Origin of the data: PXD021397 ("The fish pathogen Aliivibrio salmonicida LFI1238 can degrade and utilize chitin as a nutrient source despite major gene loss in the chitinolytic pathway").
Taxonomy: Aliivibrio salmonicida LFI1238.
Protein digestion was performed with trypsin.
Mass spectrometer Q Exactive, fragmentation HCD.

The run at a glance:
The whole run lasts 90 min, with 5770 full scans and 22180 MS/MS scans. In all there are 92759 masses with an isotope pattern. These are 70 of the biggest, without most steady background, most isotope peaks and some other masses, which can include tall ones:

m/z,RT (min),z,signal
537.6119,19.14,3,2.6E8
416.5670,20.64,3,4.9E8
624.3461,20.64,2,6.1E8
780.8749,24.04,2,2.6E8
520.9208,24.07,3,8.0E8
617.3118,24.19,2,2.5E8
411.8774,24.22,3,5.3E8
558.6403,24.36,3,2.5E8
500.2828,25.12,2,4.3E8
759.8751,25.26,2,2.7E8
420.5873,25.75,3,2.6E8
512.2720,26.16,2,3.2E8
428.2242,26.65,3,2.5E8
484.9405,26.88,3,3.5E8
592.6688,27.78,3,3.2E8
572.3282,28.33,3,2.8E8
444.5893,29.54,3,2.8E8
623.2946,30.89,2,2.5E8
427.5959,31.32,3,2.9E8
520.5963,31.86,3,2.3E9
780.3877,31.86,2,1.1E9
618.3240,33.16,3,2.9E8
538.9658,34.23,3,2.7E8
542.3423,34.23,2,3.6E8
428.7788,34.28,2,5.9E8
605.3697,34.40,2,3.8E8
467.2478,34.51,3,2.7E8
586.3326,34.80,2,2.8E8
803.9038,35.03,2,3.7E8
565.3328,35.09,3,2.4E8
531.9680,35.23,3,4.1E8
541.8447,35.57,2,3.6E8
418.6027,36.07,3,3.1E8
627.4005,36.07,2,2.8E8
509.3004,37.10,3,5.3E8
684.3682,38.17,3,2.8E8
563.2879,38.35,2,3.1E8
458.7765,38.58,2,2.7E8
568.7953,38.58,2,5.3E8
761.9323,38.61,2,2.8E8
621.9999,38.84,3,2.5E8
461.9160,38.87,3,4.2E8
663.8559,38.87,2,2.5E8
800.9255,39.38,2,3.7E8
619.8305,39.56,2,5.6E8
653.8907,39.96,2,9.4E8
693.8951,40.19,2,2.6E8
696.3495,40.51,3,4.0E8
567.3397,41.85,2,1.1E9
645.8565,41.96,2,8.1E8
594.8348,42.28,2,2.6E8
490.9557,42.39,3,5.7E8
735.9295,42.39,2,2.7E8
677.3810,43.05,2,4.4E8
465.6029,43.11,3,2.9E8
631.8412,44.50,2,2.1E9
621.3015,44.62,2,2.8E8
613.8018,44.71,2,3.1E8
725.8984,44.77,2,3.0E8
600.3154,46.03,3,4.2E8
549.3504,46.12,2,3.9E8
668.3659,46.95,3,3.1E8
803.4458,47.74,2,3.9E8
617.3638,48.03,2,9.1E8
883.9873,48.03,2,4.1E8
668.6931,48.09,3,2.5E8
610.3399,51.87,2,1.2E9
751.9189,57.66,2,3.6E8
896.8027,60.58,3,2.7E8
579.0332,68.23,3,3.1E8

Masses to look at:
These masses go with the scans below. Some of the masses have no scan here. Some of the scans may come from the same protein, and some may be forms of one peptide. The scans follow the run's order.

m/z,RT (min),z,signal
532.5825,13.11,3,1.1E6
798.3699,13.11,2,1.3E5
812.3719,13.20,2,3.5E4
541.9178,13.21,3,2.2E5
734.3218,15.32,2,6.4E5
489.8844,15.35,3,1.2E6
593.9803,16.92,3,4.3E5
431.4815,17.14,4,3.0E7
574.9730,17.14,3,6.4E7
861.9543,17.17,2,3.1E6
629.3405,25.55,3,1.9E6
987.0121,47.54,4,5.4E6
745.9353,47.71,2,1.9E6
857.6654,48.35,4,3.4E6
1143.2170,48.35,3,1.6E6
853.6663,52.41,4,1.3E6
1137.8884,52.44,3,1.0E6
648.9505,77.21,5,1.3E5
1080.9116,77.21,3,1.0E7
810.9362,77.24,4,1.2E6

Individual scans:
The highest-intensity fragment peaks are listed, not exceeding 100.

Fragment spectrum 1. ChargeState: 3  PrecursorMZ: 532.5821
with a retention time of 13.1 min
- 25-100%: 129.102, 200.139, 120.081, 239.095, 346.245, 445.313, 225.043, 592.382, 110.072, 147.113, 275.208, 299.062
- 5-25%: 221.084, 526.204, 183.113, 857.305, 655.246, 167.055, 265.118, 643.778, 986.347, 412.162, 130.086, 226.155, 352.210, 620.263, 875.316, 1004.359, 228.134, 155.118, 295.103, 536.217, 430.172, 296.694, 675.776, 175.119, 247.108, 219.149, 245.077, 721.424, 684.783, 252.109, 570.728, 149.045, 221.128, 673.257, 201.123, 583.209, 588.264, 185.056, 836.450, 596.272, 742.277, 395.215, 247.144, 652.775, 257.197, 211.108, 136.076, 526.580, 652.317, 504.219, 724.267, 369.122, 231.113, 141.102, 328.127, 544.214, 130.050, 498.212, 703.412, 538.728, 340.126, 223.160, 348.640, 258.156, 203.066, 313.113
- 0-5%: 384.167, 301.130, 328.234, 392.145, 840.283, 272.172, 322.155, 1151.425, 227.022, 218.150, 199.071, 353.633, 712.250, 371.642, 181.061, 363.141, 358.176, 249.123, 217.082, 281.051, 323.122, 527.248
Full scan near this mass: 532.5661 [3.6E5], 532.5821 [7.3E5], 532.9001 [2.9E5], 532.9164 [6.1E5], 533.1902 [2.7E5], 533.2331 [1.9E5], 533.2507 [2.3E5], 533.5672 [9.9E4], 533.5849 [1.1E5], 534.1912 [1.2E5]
Peak identities: 147.11 (y_1 +K), 275.21 (y_2 +K), 346.25 (y_3 +A), 445.31 (y_4 +V), 223.16 (y_4^2+), 592.38 (y_5 +F), 296.69 (y_5^2+), 721.42 (y_6 +E), 836.45 (y_7 +D), 652.32 (y_11^2+), 430.17 (b_3 +EYH), 544.21 (b_4 +N), 673.26 (b_5 +E), 875.32 (b_7 +SD), 1004.36 (b_8 +E), 1151.43 (b_9 +F), 129.10 (y_1-H2O), 130.09 (y_1-NH3), 257.20 (y_2-H2O), 328.23 (y_3-H2O), 703.41 (y_6-H2O), 352.21 (y_6-H2O^2+), 412.16 (b_3-H2O), 526.20 (b_4-H2O), 655.25 (b_5-H2O), 328.13 (b_5-H2O^2+), 742.28 (b_6-H2O), 371.64 (b_6-H2O^2+), 857.31 (b_7-H2O), 986.35 (b_8-H2O), 265.12 (a_2), 526.58 (precursor-H2O^3+), 185.06 (SD-H2O internal), 199.07 (ES-H2O internal), 200.14 (AK internal), 203.07 (SD internal), 217.08 (ES internal), 219.15 (FV-CO internal), 245.08 (DE internal), 247.14 (FV internal), 252.11 (HN internal), 301.13 (YH internal), 392.15 (DEF internal), 110.07 (imm(H)), 120.08 (imm(F)), 136.08 (imm(Y))
Hits:
- EYHNESDEFVAKK - 0.99
Source protein: Triosephosphate isomerase (tpiA, B6EPI8)

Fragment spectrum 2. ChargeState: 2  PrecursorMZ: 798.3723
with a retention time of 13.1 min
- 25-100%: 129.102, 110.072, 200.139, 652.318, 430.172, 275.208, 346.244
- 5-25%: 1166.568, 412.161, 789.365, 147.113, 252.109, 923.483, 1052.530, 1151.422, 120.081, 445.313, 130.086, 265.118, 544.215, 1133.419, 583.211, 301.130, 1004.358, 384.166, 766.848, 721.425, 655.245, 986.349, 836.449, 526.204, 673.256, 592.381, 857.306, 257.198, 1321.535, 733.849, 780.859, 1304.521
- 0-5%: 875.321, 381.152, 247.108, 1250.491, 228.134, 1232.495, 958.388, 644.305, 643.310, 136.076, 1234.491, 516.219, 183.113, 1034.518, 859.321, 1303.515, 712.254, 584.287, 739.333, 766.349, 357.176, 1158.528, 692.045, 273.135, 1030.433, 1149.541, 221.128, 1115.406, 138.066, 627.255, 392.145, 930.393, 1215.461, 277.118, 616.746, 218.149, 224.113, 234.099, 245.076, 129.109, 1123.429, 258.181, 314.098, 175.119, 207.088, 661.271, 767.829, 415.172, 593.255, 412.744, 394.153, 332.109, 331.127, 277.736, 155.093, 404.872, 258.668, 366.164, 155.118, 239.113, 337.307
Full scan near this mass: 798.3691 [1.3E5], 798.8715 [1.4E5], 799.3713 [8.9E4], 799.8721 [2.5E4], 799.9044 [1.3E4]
The same neutral mass as scan 1, at another charge and at about the same time. The peaks in common include scan 1's y_1, y_2, y_3, y_4, y_5, y_6, y_7 and y_11^2+.
Peak identities: 147.11 (y_1 +K), 275.21 (y_2 +K), 346.24 (y_3 +A), 445.31 (y_4 +V), 592.38 (y_5 +F), 721.43 (y_6 +E), 836.45 (y_7 +D), 923.48 (y_8 +S), 1052.53 (y_9 +E), 1166.57 (y_10 +N), 652.32 (y_11^2+ +H), 733.85 (y_12^2+ +Y), 430.17 (b_3 +EYH), 544.22 (b_4 +N), 673.26 (b_5 +E), 875.32 (b_7 +SD), 1004.36 (b_8 +E), 1151.42 (b_9 +F), 1250.49 (b_10 +V), 1321.54 (b_11 +A), 661.27 (b_11^2+), 129.10 (y_1-H2O), 130.09 (y_1-NH3), 257.20 (y_2-H2O), 258.18 (y_2-NH3), 1034.52 (y_9-H2O), 1149.54 (y_10-NH3), 643.31 (y_11-H2O^2+), 412.16 (b_3-H2O), 526.20 (b_4-H2O), 655.25 (b_5-H2O), 857.31 (b_7-H2O), 986.35 (b_8-H2O), 1133.42 (b_9-H2O), 1232.50 (b_10-H2O), 616.75 (b_10-H2O^2+), 1303.52 (b_11-H2O), 265.12 (a_2), 516.22 (a_4), 1123.43 (a_9), 789.37 (precursor-H2O^2+), 200.14 (AK internal), 224.11 (HN-CO internal), 245.08 (DE internal), 252.11 (HN internal), 273.14 (YH-CO internal), 277.12 (EF internal), 301.13 (YH internal), 314.10 (ESD-H2O internal), 331.13 (NES internal), 332.11 (ESD internal), 381.15 (HNE internal), 392.15 (DEF internal), 415.17 (YHN internal), 110.07 (imm(H)), 120.08 (imm(F)), 136.08 (imm(Y))
Hits:
- EYHNESDEFVAKK - 0.99
Source protein: Triosephosphate isomerase (tpiA, B6EPI8)

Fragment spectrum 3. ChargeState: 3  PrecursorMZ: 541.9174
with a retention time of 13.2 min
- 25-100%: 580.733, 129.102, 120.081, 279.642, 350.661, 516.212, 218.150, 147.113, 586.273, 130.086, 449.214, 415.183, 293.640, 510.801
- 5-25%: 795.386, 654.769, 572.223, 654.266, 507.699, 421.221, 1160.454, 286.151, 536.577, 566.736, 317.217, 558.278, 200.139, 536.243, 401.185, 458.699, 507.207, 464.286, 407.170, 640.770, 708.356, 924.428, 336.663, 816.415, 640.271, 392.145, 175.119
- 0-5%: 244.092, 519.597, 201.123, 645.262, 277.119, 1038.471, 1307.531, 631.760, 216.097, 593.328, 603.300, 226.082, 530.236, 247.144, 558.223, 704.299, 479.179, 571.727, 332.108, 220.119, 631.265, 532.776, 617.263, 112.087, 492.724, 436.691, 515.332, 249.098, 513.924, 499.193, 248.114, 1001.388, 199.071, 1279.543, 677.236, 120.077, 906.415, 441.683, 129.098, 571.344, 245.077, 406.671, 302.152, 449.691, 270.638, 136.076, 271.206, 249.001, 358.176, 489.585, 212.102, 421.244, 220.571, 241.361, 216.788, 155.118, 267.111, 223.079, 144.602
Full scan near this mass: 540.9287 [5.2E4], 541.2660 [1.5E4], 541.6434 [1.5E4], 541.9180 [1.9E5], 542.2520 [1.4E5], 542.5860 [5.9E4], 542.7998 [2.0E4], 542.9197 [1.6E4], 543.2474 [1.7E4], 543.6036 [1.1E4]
Peak identities: 147.11 (y_1 +K), 218.15 (y_2 +A), 317.22 (y_3 +V), 464.29 (y_4 +F), 593.33 (y_5 +E), 708.36 (y_6 +D), 795.39 (y_7 +S), 924.43 (y_8 +E), 1038.47 (y_9 +N), 286.15 (b_2 +RE), 449.21 (b_3 +Y), 586.27 (b_4 +H), 293.64 (b_4^2+), 350.66 (b_5^2+ +N), 415.18 (b_6^2+ +E), 458.70 (b_7^2+ +S), 516.21 (b_8^2+ +D), 1160.45 (b_9 +E), 580.73 (b_9^2+), 1307.53 (b_10 +F), 654.27 (b_10^2+), 129.10 (y_1-H2O), 130.09 (y_1-NH3), 200.14 (y_2-H2O), 201.12 (y_2-NH3), 906.42 (y_8-H2O), 406.67 (b_6-NH3^2+), 449.69 (b_7-H2O^2+), 507.21 (b_8-H2O^2+), 507.70 (b_8-NH3^2+), 571.73 (b_9-H2O^2+), 572.22 (b_9-NH3^2+), 645.26 (b_10-H2O^2+), 421.22 (a_3), 558.28 (a_4), 536.24 (precursor-NH3^3+), 216.10 (NE-CO internal), 226.08 (NE-H2O internal), 244.09 (NE internal), 245.08 (DE internal), 247.14 (FV internal), 277.12 (EF internal), 332.11 (ESD internal), 392.15 (DEF internal), 479.18 (SDEF internal), 112.09 (imm(R-NH3)), 120.08 (imm(F)), 136.08 (imm(Y)), 536.58 (precursor-NH3^3+ iso1), 654.77 (b_10^2+ iso1)
Hits:
- REYHNESDEFVAK - 0.99
Source protein: Triosephosphate isomerase (tpiA, B6EPI8)

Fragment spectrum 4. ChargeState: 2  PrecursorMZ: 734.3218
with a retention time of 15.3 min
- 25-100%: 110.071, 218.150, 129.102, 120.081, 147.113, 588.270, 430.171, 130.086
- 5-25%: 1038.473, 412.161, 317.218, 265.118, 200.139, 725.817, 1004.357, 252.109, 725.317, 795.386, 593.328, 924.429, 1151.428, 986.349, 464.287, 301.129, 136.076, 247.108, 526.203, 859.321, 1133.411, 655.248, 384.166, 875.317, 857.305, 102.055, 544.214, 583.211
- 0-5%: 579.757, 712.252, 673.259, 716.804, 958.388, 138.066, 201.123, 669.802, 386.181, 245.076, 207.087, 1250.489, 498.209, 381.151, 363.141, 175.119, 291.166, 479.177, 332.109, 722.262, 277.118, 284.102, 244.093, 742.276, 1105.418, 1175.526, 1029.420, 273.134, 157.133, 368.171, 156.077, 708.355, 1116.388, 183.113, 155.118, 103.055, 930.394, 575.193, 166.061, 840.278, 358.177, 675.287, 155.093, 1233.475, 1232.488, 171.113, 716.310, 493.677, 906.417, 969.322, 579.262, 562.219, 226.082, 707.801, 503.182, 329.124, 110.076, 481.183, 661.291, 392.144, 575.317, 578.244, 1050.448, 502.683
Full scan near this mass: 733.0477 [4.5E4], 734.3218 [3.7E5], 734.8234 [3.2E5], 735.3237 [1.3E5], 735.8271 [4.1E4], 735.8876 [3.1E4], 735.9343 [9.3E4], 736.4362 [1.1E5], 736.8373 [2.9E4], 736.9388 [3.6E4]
Against scan 1, this peptide measures about 128.10 Da lighter. The peaks in common include that scan's b_3, b_4, b_5, b_7, b_8, b_9 and y_1. Shifted by that mass: that scan's y_3 to 218.15 (y_2 here), y_4 to 317.22 (y_3 here), y_5 to 464.29 (y_4 here), y_6 to 593.33 (y_5 here), y_7 to 708.36 (y_6 here).
Peak identities: 147.11 (y_1 +K), 218.15 (y_2 +A), 317.22 (y_3 +V), 464.29 (y_4 +F), 593.33 (y_5 +E), 708.36 (y_6 +D), 795.39 (y_7 +S), 924.43 (y_8 +E), 1038.47 (y_9 +N), 1175.53 (y_10 +H), 588.27 (y_10^2+), 669.80 (y_11^2+ +Y), 430.17 (b_3 +EYH), 544.21 (b_4 +N), 673.26 (b_5 +E), 875.32 (b_7 +SD), 1004.36 (b_8 +E), 502.68 (b_8^2+), 1151.43 (b_9 +F), 1250.49 (b_10 +V), 129.10 (y_1-H2O), 130.09 (y_1-NH3), 200.14 (y_2-H2O), 201.12 (y_2-NH3), 575.32 (y_5-H2O), 906.42 (y_8-H2O), 579.26 (y_10-H2O^2+), 579.76 (y_10-NH3^2+), 661.29 (y_11-NH3^2+), 412.16 (b_3-H2O), 526.20 (b_4-H2O), 655.25 (b_5-H2O), 742.28 (b_6-H2O), 857.31 (b_7-H2O), 986.35 (b_8-H2O), 493.68 (b_8-H2O^2+), 1133.41 (b_9-H2O), 1232.49 (b_10-H2O), 1233.48 (b_10-NH3), 102.06 (a_1), 265.12 (a_2), 725.32 (precursor-H2O^2+), 171.11 (VA internal), 226.08 (NE-H2O internal), 244.09 (NE internal), 245.08 (DE internal), 252.11 (HN internal), 273.13 (YH-CO internal), 277.12 (EF internal), 301.13 (YH internal), 332.11 (ESD internal), 363.14 (HNE-H2O internal), 381.15 (HNE internal), 392.14 (DEF internal), 479.18 (SDEF internal), 110.07 (imm(H)), 120.08 (imm(F)), 136.08 (imm(Y)), 503.18 (b_8^2+ iso1), 725.82 (precursor-H2O^2+ iso1)
Hits:
- EYHNESDEFVAK - 0.99
Source protein: Triosephosphate isomerase (tpiA, B6EPI8)

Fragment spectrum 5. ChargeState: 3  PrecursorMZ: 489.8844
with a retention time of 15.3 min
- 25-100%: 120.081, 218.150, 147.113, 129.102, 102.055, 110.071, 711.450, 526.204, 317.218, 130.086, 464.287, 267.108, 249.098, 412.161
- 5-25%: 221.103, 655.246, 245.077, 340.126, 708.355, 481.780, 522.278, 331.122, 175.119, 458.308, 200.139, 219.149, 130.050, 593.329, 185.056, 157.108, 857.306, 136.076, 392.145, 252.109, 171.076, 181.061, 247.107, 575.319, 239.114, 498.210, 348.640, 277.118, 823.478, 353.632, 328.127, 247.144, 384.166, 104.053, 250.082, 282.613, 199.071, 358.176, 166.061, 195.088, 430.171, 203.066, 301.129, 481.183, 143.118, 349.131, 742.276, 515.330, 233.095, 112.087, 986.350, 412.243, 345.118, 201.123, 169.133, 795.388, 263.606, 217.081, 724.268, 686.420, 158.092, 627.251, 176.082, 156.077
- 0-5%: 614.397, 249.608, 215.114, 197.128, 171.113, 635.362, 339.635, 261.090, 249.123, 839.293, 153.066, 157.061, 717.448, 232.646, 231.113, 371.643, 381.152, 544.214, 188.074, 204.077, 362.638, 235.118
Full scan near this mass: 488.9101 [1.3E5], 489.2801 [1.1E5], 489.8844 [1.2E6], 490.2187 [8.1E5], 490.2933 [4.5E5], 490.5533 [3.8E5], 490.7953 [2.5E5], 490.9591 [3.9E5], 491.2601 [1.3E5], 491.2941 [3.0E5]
Same neutral mass as scan 4, at another charge and at about the same time. Recurring here: that scan's b_4, y_1, y_2, y_3, y_4, y_5, y_6 and y_7.
Peak identities: 147.11 (y_1 +K), 218.15 (y_2 +A), 317.22 (y_3 +V), 464.29 (y_4 +F), 232.65 (y_4^2+), 593.33 (y_5 +E), 708.36 (y_6 +D), 795.39 (y_7 +S), 430.17 (b_3 +EYH), 544.21 (b_4 +N), 129.10 (y_1-H2O), 130.09 (y_1-NH3), 200.14 (y_2-H2O), 201.12 (y_2-NH3), 575.32 (y_5-H2O), 412.16 (b_3-H2O), 526.20 (b_4-H2O), 263.61 (b_4-H2O^2+), 655.25 (b_5-H2O), 328.13 (b_5-H2O^2+), 742.28 (b_6-H2O), 371.64 (b_6-H2O^2+), 857.31 (b_7-H2O), 986.35 (b_8-H2O), 102.06 (a_1), 143.12 (VA-CO internal), 171.11 (VA internal), 185.06 (SD-H2O internal), 199.07 (ES-H2O internal), 203.07 (SD internal), 217.08 (ES internal), 219.15 (FV-CO internal), 245.08 (DE internal), 247.14 (FV internal), 249.12 (EF-CO internal), 252.11 (HN internal), 277.12 (EF internal), 301.13 (YH internal), 331.12 (NES internal), 381.15 (HNE internal), 392.15 (DEF internal), 110.07 (imm(H)), 120.08 (imm(F)), 136.08 (imm(Y))
Hits:
- EYHNESDEFVAK - 0.75
- EHYNESDEFVAK - 0.20
Two adjacent residues could be the other way round.
Source protein: Triosephosphate isomerase (tpiA, B6EPI8), if the peptide is right

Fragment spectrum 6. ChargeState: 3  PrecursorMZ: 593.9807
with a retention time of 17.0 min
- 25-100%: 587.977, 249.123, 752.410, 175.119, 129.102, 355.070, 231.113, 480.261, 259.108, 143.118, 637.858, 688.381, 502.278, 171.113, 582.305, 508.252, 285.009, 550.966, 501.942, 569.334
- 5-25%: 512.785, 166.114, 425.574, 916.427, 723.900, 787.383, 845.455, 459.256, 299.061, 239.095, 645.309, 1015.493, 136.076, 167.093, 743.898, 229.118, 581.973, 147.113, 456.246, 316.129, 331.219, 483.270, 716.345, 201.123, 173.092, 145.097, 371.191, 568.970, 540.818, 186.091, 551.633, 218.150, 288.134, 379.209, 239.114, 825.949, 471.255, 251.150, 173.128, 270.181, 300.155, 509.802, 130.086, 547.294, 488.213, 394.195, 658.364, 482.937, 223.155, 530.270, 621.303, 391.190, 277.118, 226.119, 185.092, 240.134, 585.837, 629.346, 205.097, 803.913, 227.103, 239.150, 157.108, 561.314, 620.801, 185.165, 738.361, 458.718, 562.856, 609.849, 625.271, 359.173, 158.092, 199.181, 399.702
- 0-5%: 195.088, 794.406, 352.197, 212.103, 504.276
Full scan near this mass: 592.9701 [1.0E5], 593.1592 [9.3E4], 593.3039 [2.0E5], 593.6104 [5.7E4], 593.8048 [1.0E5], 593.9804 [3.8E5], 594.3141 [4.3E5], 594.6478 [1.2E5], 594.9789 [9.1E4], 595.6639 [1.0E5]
Peak identities: 175.12 (y_1 +R), 331.22 (y_2 +R), 166.11 (y_2^2+), 547.29 (y_4 +SE), 371.19 (y_5^2+ +H[Carbamidomethyl]), 399.70 (y_6^2+ +G), 456.25 (y_7^2+ +I), 512.79 (y_8^2+ +I), 637.86 (y_10^2+ +HI), 688.38 (y_11^2+ +T), 723.90 (y_12^2+ +A), 482.94 (y_12^3+), 752.41 (y_13^2+ +G), 501.94 (y_13^3+), 825.95 (y_14^2+ +F), 550.97 (y_14^3+), 277.12 (b_2 +EF), 157.11 (y_1-H2O), 158.09 (y_1-NH3), 530.27 (y_4-NH3), 391.19 (y_6-NH3^2+), 504.28 (y_8-NH3^2+), 629.35 (y_10-NH3^2+), 743.90 (y_13-NH3^2+), 259.11 (b_2-H2O), 316.13 (b_3-H2O), 488.21 (b_5-H2O), 625.27 (b_6-H2O), 738.36 (b_7-H2O), 794.41 (b_14-H2O^2+), 249.12 (a_2), 587.98 (precursor-H2O^3+), 143.12 (IG-CO internal), 145.10 (AT-CO internal), 171.11 (IG internal), 173.09 (AT internal), 205.10 (FG internal), 223.16 (HI-CO internal), 239.11 (TH internal), 251.15 (HI internal), 352.20 (THI internal), 502.28 (y_13^3+ iso1)
Hits:
- EFGATHIIIGH[Carbamidomethyl]SERR - 0.90
Source protein: Triosephosphate isomerase (tpiA, B6EPI8)

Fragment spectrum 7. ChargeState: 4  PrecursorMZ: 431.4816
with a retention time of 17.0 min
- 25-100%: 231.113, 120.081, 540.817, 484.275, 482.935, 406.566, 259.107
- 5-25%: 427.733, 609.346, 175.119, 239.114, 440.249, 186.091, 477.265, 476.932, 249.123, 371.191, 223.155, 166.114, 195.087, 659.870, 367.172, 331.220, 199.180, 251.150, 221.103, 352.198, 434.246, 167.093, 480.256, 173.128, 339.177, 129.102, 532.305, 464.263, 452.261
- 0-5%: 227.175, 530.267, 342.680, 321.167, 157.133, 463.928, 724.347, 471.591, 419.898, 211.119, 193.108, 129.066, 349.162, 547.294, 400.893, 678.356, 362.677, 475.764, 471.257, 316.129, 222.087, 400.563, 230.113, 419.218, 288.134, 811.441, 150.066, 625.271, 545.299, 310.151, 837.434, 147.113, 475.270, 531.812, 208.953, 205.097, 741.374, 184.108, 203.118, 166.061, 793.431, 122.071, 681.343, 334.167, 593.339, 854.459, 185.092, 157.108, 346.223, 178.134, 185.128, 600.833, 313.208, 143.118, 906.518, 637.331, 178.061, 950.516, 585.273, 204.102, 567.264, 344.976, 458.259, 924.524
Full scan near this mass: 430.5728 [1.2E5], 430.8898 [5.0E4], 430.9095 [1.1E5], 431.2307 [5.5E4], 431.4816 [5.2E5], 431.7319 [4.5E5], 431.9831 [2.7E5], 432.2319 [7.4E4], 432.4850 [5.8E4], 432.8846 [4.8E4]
Against scan 6, the neutral mass is about 57.02 Da lighter. The peaks in common include scan 6's y_1, y_2, y_2^2+ and y_4. Shifted by that mass, divided by the ion's charge: scan 6's y_5^2+ to 342.68, y_6^2+ to 371.19, y_7^2+ to 427.73, y_8^2+ to 484.28, y_10^2+ to 609.35.
Peak identities: 175.12 (y_1 +R), 331.22 (y_2 +R), 166.11 (y_2^2+), 547.29 (y_4 +SE), 342.68 (y_5^2+ +H), 741.37 (y_6 +G), 371.19 (y_6^2+), 854.46 (y_7 +I), 427.73 (y_7^2+), 484.28 (y_8^2+ +I), 540.82 (y_9^2+ +I), 609.35 (y_10^2+ +H), 406.57 (y_10^3+), 659.87 (y_11^2+ +T), 440.25 (y_11^3+), 463.93 (y_12^3+ +A), 482.94 (y_13^3+ +G), 157.11 (y_1-H2O), 313.21 (y_2-H2O), 530.27 (y_4-NH3), 334.17 (y_5-NH3^2+), 724.35 (y_6-NH3), 362.68 (y_6-NH3^2+), 837.43 (y_7-NH3), 419.22 (y_7-NH3^2+), 950.52 (y_8-NH3), 475.27 (y_8-H2O^2+), 475.76 (y_8-NH3^2+), 531.81 (y_9-H2O^2+), 532.31 (y_9-NH3^2+), 600.83 (y_10-NH3^2+), 259.11 (b_2-H2O), 316.13 (b_3-H2O), 625.27 (b_6-H2O), 249.12 (a_2), 129.07 (GA internal), 167.09 (GH-CO internal), 195.09 (GH internal), 199.18 (II-CO internal), 205.10 (FG internal), 211.12 (TH-CO internal), 221.10 (TH-H2O internal), 223.16 (HI-CO internal), 227.18 (II internal), 230.11 (GAT internal), 239.11 (TH internal), 251.15 (HI internal), 310.15 (ATH internal), 352.20 (THI internal), 367.17 (GATH internal), 120.08 (imm(F)), 464.26 (y_12^3+ iso1)
Hits:
- EFGATHIIIGHSERR - 0.99
Source protein: Triosephosphate isomerase (tpiA, B6EPI8)

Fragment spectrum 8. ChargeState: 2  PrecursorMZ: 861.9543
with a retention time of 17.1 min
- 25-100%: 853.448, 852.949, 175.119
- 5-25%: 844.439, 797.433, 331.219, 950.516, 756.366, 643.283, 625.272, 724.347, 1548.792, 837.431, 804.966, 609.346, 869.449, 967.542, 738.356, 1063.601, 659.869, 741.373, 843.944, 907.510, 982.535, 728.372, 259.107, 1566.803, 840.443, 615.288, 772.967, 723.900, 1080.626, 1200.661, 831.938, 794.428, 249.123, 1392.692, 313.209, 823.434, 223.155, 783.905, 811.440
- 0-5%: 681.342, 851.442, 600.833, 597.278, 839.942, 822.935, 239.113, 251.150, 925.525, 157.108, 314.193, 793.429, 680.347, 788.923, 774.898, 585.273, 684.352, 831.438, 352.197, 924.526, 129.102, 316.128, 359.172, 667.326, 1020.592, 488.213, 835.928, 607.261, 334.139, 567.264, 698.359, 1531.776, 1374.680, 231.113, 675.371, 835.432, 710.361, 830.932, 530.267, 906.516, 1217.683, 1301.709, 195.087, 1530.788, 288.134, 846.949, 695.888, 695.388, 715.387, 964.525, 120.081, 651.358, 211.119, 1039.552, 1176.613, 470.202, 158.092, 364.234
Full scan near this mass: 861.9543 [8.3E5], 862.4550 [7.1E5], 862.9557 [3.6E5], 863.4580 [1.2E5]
Same neutral mass as scan 7, at another charge and at about the same time. Recurring here: that scan's y_1, y_2, y_6, y_10^2+ and y_11^2+.
Peak identities: 175.12 (y_1 +R), 331.22 (y_2 +R), 684.35 (y_5 +HSE), 741.37 (y_6 +G), 967.54 (y_8 +II), 1080.63 (y_9 +I), 1217.68 (y_10 +H), 609.35 (y_10^2+), 659.87 (y_11^2+ +T), 695.39 (y_12^2+ +A), 723.90 (y_13^2+ +G), 797.43 (y_14^2+ +F), 334.14 (b_3 +EFG), 643.28 (b_6 +ATH), 756.37 (b_7 +I), 869.45 (b_8 +I), 982.54 (b_9 +I), 1039.55 (b_10 +G), 1176.61 (b_11 +H), 1392.69 (b_13 +SE), 1548.79 (b_14 +R), 774.90 (b_14^2+), 157.11 (y_1-H2O), 158.09 (y_1-NH3), 313.21 (y_2-H2O), 314.19 (y_2-NH3), 530.27 (y_4-NH3), 667.33 (y_5-NH3), 724.35 (y_6-NH3), 837.43 (y_7-NH3), 950.52 (y_8-NH3), 1063.60 (y_9-NH3), 1200.66 (y_10-NH3), 600.83 (y_10-NH3^2+), 1301.71 (y_11-NH3), 651.36 (y_11-NH3^2+), 715.39 (y_13-NH3^2+), 788.92 (y_14-NH3^2+), 259.11 (b_2-H2O), 316.13 (b_3-H2O), 488.21 (b_5-H2O), 625.27 (b_6-H2O), 738.36 (b_7-H2O), 851.44 (b_8-H2O), 964.53 (b_9-H2O), 1374.68 (b_13-H2O), 1530.79 (b_14-H2O), 1531.78 (b_14-NH3), 249.12 (a_2), 615.29 (a_6), 728.37 (a_7), 852.95 (precursor-H2O^2+), 853.45 (precursor-NH3^2+), 195.09 (GH internal), 211.12 (TH-CO internal), 223.16 (HI-CO internal), 239.11 (TH internal), 251.15 (HI internal), 352.20 (THI internal), 364.23 (HII internal), 120.08 (imm(F)), 695.89 (y_12^2+ iso1)
Hits:
- EFGATHIIIGHSERR - 0.99
Source protein: Triosephosphate isomerase (tpiA, B6EPI8)

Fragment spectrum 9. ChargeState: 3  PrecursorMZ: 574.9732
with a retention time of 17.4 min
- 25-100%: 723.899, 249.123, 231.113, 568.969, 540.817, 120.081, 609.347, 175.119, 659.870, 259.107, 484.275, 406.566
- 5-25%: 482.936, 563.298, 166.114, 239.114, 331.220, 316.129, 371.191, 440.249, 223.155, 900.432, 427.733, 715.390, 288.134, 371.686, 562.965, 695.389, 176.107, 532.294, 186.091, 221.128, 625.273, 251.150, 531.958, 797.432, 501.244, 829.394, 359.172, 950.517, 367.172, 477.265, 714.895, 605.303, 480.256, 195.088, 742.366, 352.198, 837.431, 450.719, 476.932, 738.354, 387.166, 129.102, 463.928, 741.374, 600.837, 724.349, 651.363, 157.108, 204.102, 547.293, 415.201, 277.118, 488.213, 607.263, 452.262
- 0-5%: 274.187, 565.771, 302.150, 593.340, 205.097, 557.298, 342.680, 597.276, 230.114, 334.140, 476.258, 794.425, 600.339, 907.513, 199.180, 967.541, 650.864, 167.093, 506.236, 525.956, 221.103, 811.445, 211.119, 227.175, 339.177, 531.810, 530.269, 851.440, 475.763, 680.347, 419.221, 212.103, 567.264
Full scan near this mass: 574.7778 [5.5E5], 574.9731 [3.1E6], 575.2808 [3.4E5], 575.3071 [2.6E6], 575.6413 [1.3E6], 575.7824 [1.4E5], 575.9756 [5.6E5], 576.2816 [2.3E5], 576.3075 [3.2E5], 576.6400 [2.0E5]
The same neutral mass as scan 7, at another charge and at about the same time. Shared peaks include scan 7's y_6^2+, y_7^2+, y_8^2+, y_9^2+, y_10^2+, y_11^2+, y_12^3+ and y_13^3+.
Peak identities: 175.12 (y_1 +R), 331.22 (y_2 +R), 166.11 (y_2^2+), 547.29 (y_4 +SE), 342.68 (y_5^2+ +H), 741.37 (y_6 +G), 371.19 (y_6^2+), 427.73 (y_7^2+ +I), 967.54 (y_8 +I), 484.28 (y_8^2+), 540.82 (y_9^2+ +I), 609.35 (y_10^2+ +H), 659.87 (y_11^2+ +T), 695.39 (y_12^2+ +A), 463.93 (y_12^3+), 723.90 (y_13^2+ +G), 482.94 (y_13^3+), 797.43 (y_14^2+ +F), 531.96 (y_14^3+), 277.12 (b_2 +EF), 334.14 (b_3 +G), 157.11 (y_1-H2O), 530.27 (y_4-NH3), 724.35 (y_6-NH3), 837.43 (y_7-NH3), 419.22 (y_7-NH3^2+), 950.52 (y_8-NH3), 475.76 (y_8-NH3^2+), 531.81 (y_9-H2O^2+), 600.34 (y_10-H2O^2+), 600.84 (y_10-NH3^2+), 650.86 (y_11-H2O^2+), 651.36 (y_11-NH3^2+), 714.90 (y_13-H2O^2+), 715.39 (y_13-NH3^2+), 259.11 (b_2-H2O), 316.13 (b_3-H2O), 387.17 (b_4-H2O), 488.21 (b_5-H2O), 625.27 (b_6-H2O), 738.35 (b_7-H2O), 851.44 (b_8-H2O), 249.12 (a_2), 568.97 (precursor-H2O^3+), 167.09 (GH-CO internal), 195.09 (GH internal), 199.18 (II-CO internal), 205.10 (FG internal), 211.12 (TH-CO internal), 212.10 (GAT-H2O internal), 221.10 (TH-H2O internal), 223.16 (HI-CO internal), 227.18 (II internal), 230.11 (GAT internal), 239.11 (TH internal), 251.15 (HI internal), 352.20 (THI internal), 367.17 (GATH internal), 120.08 (imm(F)), 532.29 (y_14^3+ iso1)
Hits:
- EFGATHIIIGHSERR - 0.99
Source protein: Triosephosphate isomerase (tpiA, B6EPI8)

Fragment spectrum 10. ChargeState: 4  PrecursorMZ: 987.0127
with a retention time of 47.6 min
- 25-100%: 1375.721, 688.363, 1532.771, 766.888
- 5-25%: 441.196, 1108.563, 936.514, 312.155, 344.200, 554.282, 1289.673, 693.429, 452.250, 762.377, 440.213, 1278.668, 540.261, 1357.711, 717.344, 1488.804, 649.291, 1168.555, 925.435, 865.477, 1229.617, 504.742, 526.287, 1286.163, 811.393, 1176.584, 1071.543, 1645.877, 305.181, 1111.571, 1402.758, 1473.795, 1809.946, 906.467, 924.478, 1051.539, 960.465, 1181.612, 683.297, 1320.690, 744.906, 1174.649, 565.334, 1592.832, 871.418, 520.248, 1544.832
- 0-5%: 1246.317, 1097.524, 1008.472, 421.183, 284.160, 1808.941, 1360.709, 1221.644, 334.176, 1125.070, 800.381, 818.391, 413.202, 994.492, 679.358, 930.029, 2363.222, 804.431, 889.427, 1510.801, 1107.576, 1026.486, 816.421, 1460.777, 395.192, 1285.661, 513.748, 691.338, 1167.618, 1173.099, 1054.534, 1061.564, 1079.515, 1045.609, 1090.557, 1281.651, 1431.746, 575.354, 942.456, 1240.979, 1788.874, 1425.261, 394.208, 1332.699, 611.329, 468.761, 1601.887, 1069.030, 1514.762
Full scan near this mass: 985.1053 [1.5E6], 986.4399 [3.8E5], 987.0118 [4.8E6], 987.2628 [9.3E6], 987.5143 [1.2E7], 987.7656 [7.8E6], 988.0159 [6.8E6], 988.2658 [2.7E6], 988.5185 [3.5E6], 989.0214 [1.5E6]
Peak identities: no assignments
Hits: unassigned

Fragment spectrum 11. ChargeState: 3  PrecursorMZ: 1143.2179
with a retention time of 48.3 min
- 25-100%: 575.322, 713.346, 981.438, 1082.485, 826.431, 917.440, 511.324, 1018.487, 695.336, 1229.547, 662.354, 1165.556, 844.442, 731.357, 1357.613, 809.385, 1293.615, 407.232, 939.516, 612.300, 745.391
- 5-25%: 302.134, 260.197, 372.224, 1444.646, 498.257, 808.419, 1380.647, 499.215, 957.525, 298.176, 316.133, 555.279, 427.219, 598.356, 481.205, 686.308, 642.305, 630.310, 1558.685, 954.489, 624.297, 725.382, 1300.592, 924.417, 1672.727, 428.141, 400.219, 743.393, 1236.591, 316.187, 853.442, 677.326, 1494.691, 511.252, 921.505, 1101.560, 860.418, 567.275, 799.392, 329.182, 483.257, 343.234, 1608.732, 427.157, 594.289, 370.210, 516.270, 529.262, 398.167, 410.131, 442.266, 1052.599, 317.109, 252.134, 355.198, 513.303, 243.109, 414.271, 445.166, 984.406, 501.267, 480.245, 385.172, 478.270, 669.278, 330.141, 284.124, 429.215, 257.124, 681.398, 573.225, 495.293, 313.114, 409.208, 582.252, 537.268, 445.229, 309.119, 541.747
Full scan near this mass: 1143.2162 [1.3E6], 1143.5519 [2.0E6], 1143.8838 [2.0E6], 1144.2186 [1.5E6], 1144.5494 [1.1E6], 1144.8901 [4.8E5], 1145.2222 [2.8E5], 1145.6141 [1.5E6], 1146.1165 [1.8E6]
Peak identities: 260.20 (y_2 +LK), 407.23 (y_3 +M[Oxidation]), 478.27 (y_4 +A), 575.32 (y_5 +P), 662.35 (y_6 +S), 809.39 (y_7 +M[Oxidation]), 924.42 (y_8 +D), 981.44 (y_9 +G), 1082.49 (y_10 +T), 541.75 (y_10^2+), 1229.55 (y_11 +F), 1300.59 (y_12 +A), 1357.61 (y_13 +G), 1444.65 (y_14 +S), 1558.69 (y_15 +N), 1672.73 (y_16 +N), 316.19 (b_3 +TLT), 445.23 (b_4 +E), 516.27 (b_5 +A), 731.36 (b_8 +GSA), 844.44 (b_9 +I), 957.53 (b_10 +I), 343.23 (y_3-CH4SO), 414.27 (y_4-CH4SO), 511.32 (y_5-CH4SO), 598.36 (y_6-CH4SO), 745.39 (y_7-CH4SO), 860.42 (y_8-CH4SO), 917.44 (y_9-CH4SO), 1018.49 (y_10-CH4SO), 1165.56 (y_11-CH4SO), 1236.59 (y_12-CH4SO), 1293.62 (y_13-CH4SO), 1380.65 (y_14-CH4SO), 1494.69 (y_15-CH4SO), 1608.73 (y_16-CH4SO), 298.18 (b_3-H2O), 427.22 (b_4-H2O), 498.26 (b_5-H2O), 555.28 (b_6-H2O), 642.31 (b_7-H2O), 713.35 (b_8-H2O), 826.43 (b_9-H2O), 939.52 (b_10-H2O), 1052.60 (b_11-H2O), 243.11 (QN internal), 257.12 (GAQ internal), 284.12 (TEA-H2O internal), 302.13 (TEA internal), 316.13 (PAM[Oxidation] internal), 317.11 (NSD internal), 329.18 (GSAI internal), 330.14 (QNS internal), 370.21 (LGAQ internal), 429.22 (PAM[Oxidation]L internal), 445.17 (QNSD internal)
Hits:
- TLTEAGSAIILGAQNSDLNNSGAFTGDM[Oxidation]SPAM[Oxidation]LK - 0.99
Source protein: Triosephosphate isomerase (tpiA, B6EPI8)

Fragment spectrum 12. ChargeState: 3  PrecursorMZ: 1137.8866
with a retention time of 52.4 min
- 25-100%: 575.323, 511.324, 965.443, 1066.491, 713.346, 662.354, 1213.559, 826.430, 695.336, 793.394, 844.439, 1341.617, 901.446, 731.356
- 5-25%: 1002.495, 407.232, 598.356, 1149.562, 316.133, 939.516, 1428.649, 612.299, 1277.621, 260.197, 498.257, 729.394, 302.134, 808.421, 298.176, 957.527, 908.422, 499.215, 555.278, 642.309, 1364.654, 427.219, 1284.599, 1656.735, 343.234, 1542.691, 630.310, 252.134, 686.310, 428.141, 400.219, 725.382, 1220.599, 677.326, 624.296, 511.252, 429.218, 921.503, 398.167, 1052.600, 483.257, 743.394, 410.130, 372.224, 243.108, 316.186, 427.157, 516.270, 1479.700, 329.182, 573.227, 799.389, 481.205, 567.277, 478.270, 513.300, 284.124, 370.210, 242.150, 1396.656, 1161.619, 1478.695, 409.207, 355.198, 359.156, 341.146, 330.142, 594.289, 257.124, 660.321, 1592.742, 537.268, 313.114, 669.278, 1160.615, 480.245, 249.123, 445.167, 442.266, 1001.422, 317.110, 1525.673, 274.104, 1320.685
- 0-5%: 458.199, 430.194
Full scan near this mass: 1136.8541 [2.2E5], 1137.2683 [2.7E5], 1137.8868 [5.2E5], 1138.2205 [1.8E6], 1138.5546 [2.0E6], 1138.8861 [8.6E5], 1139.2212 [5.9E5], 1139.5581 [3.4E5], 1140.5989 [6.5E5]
Compared with scan 11, this peptide measures about 15.99 Da lighter. Recurring here: that scan's b_8, b_9, b_10, y_2, y_3, y_4, y_5 and y_6. Shifted by that mass: that scan's y_7 to 793.39, y_8 to 908.42, y_9 to 965.44, y_10 to 1066.49, y_11 to 1213.56.
Peak identities: 260.20 (y_2 +LK), 407.23 (y_3 +M[Oxidation]), 478.27 (y_4 +A), 575.32 (y_5 +P), 662.35 (y_6 +S), 793.39 (y_7 +M), 908.42 (y_8 +D), 965.44 (y_9 +G), 1066.49 (y_10 +T), 1213.56 (y_11 +F), 1284.60 (y_12 +A), 1341.62 (y_13 +G), 1428.65 (y_14 +S), 1542.69 (y_15 +N), 1656.74 (y_16 +N), 316.19 (b_3 +TLT), 516.27 (b_5 +EA), 660.32 (b_7 +GS), 731.36 (b_8 +A), 844.44 (b_9 +I), 957.53 (b_10 +I), 343.23 (y_3-CH4SO), 511.32 (y_5-CH4SO), 598.36 (y_6-CH4SO), 729.39 (y_7-CH4SO), 901.45 (y_9-CH4SO), 1002.50 (y_10-CH4SO), 1149.56 (y_11-CH4SO), 1220.60 (y_12-CH4SO), 1277.62 (y_13-CH4SO), 1364.65 (y_14-CH4SO), 1478.70 (y_15-CH4SO), 1525.67 (y_15-NH3), 1592.74 (y_16-CH4SO), 298.18 (b_3-H2O), 427.22 (b_4-H2O), 498.26 (b_5-H2O), 555.28 (b_6-H2O), 642.31 (b_7-H2O), 713.35 (b_8-H2O), 826.43 (b_9-H2O), 939.52 (b_10-H2O), 1052.60 (b_11-H2O), 242.15 (LGA internal), 243.11 (QN internal), 249.12 (FT internal), 257.12 (GAQ internal), 274.10 (TGD internal), 284.12 (TEA-H2O internal), 302.13 (TEA internal), 316.13 (MSP internal), 317.11 (NSD internal), 329.18 (GSAI internal), 330.14 (QNS internal), 359.16 (TEAG internal), 370.21 (LGAQ internal), 429.22 (PAM[Oxidation]L internal), 430.19 (NSDL internal), 445.17 (QNSD internal), 1479.70 (y_15-CH4SO iso1)
Hits:
- TLTEAGSAIILGAQNSDLNNSGAFTGDMSPAM[Oxidation]LK - 0.99
Source protein: Triosephosphate isomerase (tpiA, B6EPI8)

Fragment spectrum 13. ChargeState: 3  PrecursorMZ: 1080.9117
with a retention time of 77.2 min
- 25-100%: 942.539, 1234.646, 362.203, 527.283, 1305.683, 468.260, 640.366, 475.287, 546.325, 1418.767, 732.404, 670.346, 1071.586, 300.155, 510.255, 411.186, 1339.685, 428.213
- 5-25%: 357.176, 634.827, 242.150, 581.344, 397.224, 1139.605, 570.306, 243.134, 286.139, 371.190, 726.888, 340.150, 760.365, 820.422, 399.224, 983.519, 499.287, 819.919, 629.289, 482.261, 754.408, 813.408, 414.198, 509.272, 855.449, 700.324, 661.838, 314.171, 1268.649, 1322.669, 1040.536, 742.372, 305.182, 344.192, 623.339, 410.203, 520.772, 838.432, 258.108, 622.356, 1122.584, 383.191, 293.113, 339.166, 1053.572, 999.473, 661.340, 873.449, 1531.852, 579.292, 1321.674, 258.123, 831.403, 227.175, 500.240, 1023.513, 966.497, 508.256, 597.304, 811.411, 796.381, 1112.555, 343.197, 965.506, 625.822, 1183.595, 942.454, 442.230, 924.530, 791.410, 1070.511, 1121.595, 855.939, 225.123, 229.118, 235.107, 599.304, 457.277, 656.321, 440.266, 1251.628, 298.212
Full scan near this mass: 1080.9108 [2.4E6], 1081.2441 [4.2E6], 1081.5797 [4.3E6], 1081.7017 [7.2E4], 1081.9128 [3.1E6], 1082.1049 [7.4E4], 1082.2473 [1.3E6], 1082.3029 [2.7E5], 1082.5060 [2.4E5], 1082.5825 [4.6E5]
Peak identities: 305.18 (y_3 +TGK), 362.20 (y_4 +G), 475.29 (y_5 +I), 546.33 (y_6 +A), 732.40 (y_7 +W), 942.54 (y_9 +PI), 1071.59 (y_10 +E), 1234.65 (y_11 +Y), 1305.68 (y_12 +A), 1418.77 (y_13 +I), 1531.85 (y_14 +I), 242.15 (b_2 +QL), 357.18 (b_3 +D), 428.21 (b_4 +A), 527.28 (b_5 +V), 640.37 (b_6 +I), 754.41 (b_7 +N), 855.45 (b_8 +T), 983.52 (b_9 +Q), 1040.54 (b_10 +G), 1139.61 (b_11 +V), 1268.65 (b_12 +E), 1339.69 (b_13 +A), 344.19 (y_4-H2O), 457.28 (y_5-H2O), 924.53 (y_9-H2O), 1053.57 (y_10-H2O), 225.12 (b_2-NH3), 339.17 (b_3-H2O), 340.15 (b_3-NH3), 410.20 (b_4-H2O), 411.19 (b_4-NH3), 509.27 (b_5-H2O), 510.26 (b_5-NH3), 622.36 (b_6-H2O), 623.34 (b_6-NH3), 838.43 (b_8-NH3), 965.51 (b_9-H2O), 966.50 (b_9-NH3), 1023.51 (b_10-NH3), 1121.60 (b_11-H2O), 1122.58 (b_11-NH3), 1251.63 (b_12-NH3), 1321.67 (b_13-H2O), 1322.67 (b_13-NH3), 499.29 (a_5), 227.18 (II internal), 229.12 (LD internal), 235.11 (AY internal), 243.13 (LE internal), 258.11 (EGA internal), 258.12 (WA internal), 286.14 (DAV internal), 293.11 (YE internal), 298.21 (AII internal), 300.16 (LDA internal), 314.17 (EAL internal), 343.20 (AIGT internal), 371.19 (ALEG internal), 397.22 (PIW internal), 399.22 (LDAV internal), 414.20 (QGVE internal), 468.26 (PIWA internal), 581.34 (PIWAI internal)
Hits:
- QLDAVINTQGVEALEGAIIAYEPIWAIGTGK - 0.99
Source protein: Triosephosphate isomerase (tpiA, B6EPI8)

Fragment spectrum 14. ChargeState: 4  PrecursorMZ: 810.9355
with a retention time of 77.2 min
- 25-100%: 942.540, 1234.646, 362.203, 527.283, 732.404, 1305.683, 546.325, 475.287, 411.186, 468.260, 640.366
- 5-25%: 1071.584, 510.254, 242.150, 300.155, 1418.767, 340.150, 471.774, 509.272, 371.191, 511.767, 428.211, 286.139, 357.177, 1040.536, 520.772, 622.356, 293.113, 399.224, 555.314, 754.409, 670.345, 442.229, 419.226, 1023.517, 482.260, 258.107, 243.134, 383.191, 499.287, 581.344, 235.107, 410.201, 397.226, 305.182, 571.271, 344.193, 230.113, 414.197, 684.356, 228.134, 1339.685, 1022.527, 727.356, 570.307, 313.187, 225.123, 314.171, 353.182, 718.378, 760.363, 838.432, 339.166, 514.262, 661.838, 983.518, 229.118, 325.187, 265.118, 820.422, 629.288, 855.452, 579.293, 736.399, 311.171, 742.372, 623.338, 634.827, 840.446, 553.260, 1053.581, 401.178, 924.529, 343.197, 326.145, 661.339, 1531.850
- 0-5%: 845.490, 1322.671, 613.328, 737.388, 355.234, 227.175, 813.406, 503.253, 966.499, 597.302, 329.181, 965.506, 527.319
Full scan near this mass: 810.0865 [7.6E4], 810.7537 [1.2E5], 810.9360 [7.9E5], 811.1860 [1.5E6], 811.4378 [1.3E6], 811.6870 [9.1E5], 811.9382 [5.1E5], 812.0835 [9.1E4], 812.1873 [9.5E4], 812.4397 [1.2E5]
Same neutral mass as scan 13, at another charge and at about the same time. The peaks in common include scan 13's y_6, y_7, y_9, y_10, y_11, y_12, y_13 and y_14.
Peak identities: 305.18 (y_3 +TGK), 362.20 (y_4 +G), 475.29 (y_5 +I), 546.33 (y_6 +A), 732.40 (y_7 +W), 845.49 (y_8 +I), 942.54 (y_9 +P), 471.77 (y_9^2+), 1071.58 (y_10 +E), 1234.65 (y_11 +Y), 1305.68 (y_12 +A), 1418.77 (y_13 +I), 1531.85 (y_14 +I), 242.15 (b_2 +QL), 357.18 (b_3 +D), 428.21 (b_4 +A), 527.28 (b_5 +V), 640.37 (b_6 +I), 754.41 (b_7 +N), 855.45 (b_8 +T), 983.52 (b_9 +Q), 1040.54 (b_10 +G), 1339.69 (b_13 +VEA), 344.19 (y_4-H2O), 924.53 (y_9-H2O), 1053.58 (y_10-H2O), 225.12 (b_2-NH3), 339.17 (b_3-H2O), 340.15 (b_3-NH3), 410.20 (b_4-H2O), 411.19 (b_4-NH3), 509.27 (b_5-H2O), 510.25 (b_5-NH3), 622.36 (b_6-H2O), 623.34 (b_6-NH3), 736.40 (b_7-H2O), 737.39 (b_7-NH3), 838.43 (b_8-NH3), 965.51 (b_9-H2O), 1022.53 (b_10-H2O), 1023.52 (b_10-NH3), 329.18 (a_3), 499.29 (a_5), 227.18 (II internal), 228.13 (IN internal), 229.12 (LD internal), 230.11 (TQ internal), 235.11 (AY internal), 243.13 (LE internal), 258.11 (EGA internal), 265.12 (YE-CO internal), 286.14 (DAV internal), 293.11 (YE internal), 300.16 (LDA internal), 314.17 (EAL internal), 343.20 (AIGT internal), 355.23 (GAII internal), 371.19 (ALEG internal), 397.23 (PIW internal), 399.22 (LDAV internal), 401.18 (NTQG internal), 414.20 (QGVE internal), 468.26 (PIWA internal), 503.25 (YEPI internal), 581.34 (PIWAI internal)
Hits:
- QLDAVINTQGVEALEGAIIAYEPIWAIGTGK - 0.99
Source protein: Triosephosphate isomerase (tpiA, B6EPI8)

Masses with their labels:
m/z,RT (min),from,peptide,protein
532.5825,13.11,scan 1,EYHNESDEFVAKK,tpiA
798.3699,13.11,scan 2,EYHNESDEFVAKK,tpiA
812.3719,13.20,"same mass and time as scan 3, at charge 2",REYHNESDEFVAK,tpiA
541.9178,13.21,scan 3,REYHNESDEFVAK,tpiA
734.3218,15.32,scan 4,EYHNESDEFVAK,tpiA
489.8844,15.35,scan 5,EYHNESDEFVAK (uncertain),"tpiA, if the peptide is right"
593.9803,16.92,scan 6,EFGATHIIIGH[Carbamidomethyl]SERR,tpiA
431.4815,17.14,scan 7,EFGATHIIIGHSERR,tpiA
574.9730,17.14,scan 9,EFGATHIIIGHSERR,tpiA
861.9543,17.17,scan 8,EFGATHIIIGHSERR,tpiA
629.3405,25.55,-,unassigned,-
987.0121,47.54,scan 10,unassigned,-
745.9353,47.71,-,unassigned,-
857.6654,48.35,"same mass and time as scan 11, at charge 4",TLTEAGSAIILGAQNSDLNNSGAFTGDM[Oxidation]SPAM[Oxidation]LK,tpiA
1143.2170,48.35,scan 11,TLTEAGSAIILGAQNSDLNNSGAFTGDM[Oxidation]SPAM[Oxidation]LK,tpiA
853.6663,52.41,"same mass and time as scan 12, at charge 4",TLTEAGSAIILGAQNSDLNNSGAFTGDMSPAM[Oxidation]LK,tpiA
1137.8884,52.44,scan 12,TLTEAGSAIILGAQNSDLNNSGAFTGDMSPAM[Oxidation]LK,tpiA
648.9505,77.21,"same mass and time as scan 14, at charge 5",QLDAVINTQGVEALEGAIIAYEPIWAIGTGK,tpiA
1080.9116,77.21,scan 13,QLDAVINTQGVEALEGAIIAYEPIWAIGTGK,tpiA
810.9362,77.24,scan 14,QLDAVINTQGVEALEGAIIAYEPIWAIGTGK,tpiA

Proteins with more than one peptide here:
- Scans 1, 2, 3, 4, 6, 7, 8, 9, 11, 12, 13 and 14: 6 peptides of Triosephosphate isomerase (tpiA, B6EPI8). These scans cover residues 53-114 and 148-178 of its 256 residues. Scan 5 may belong here too.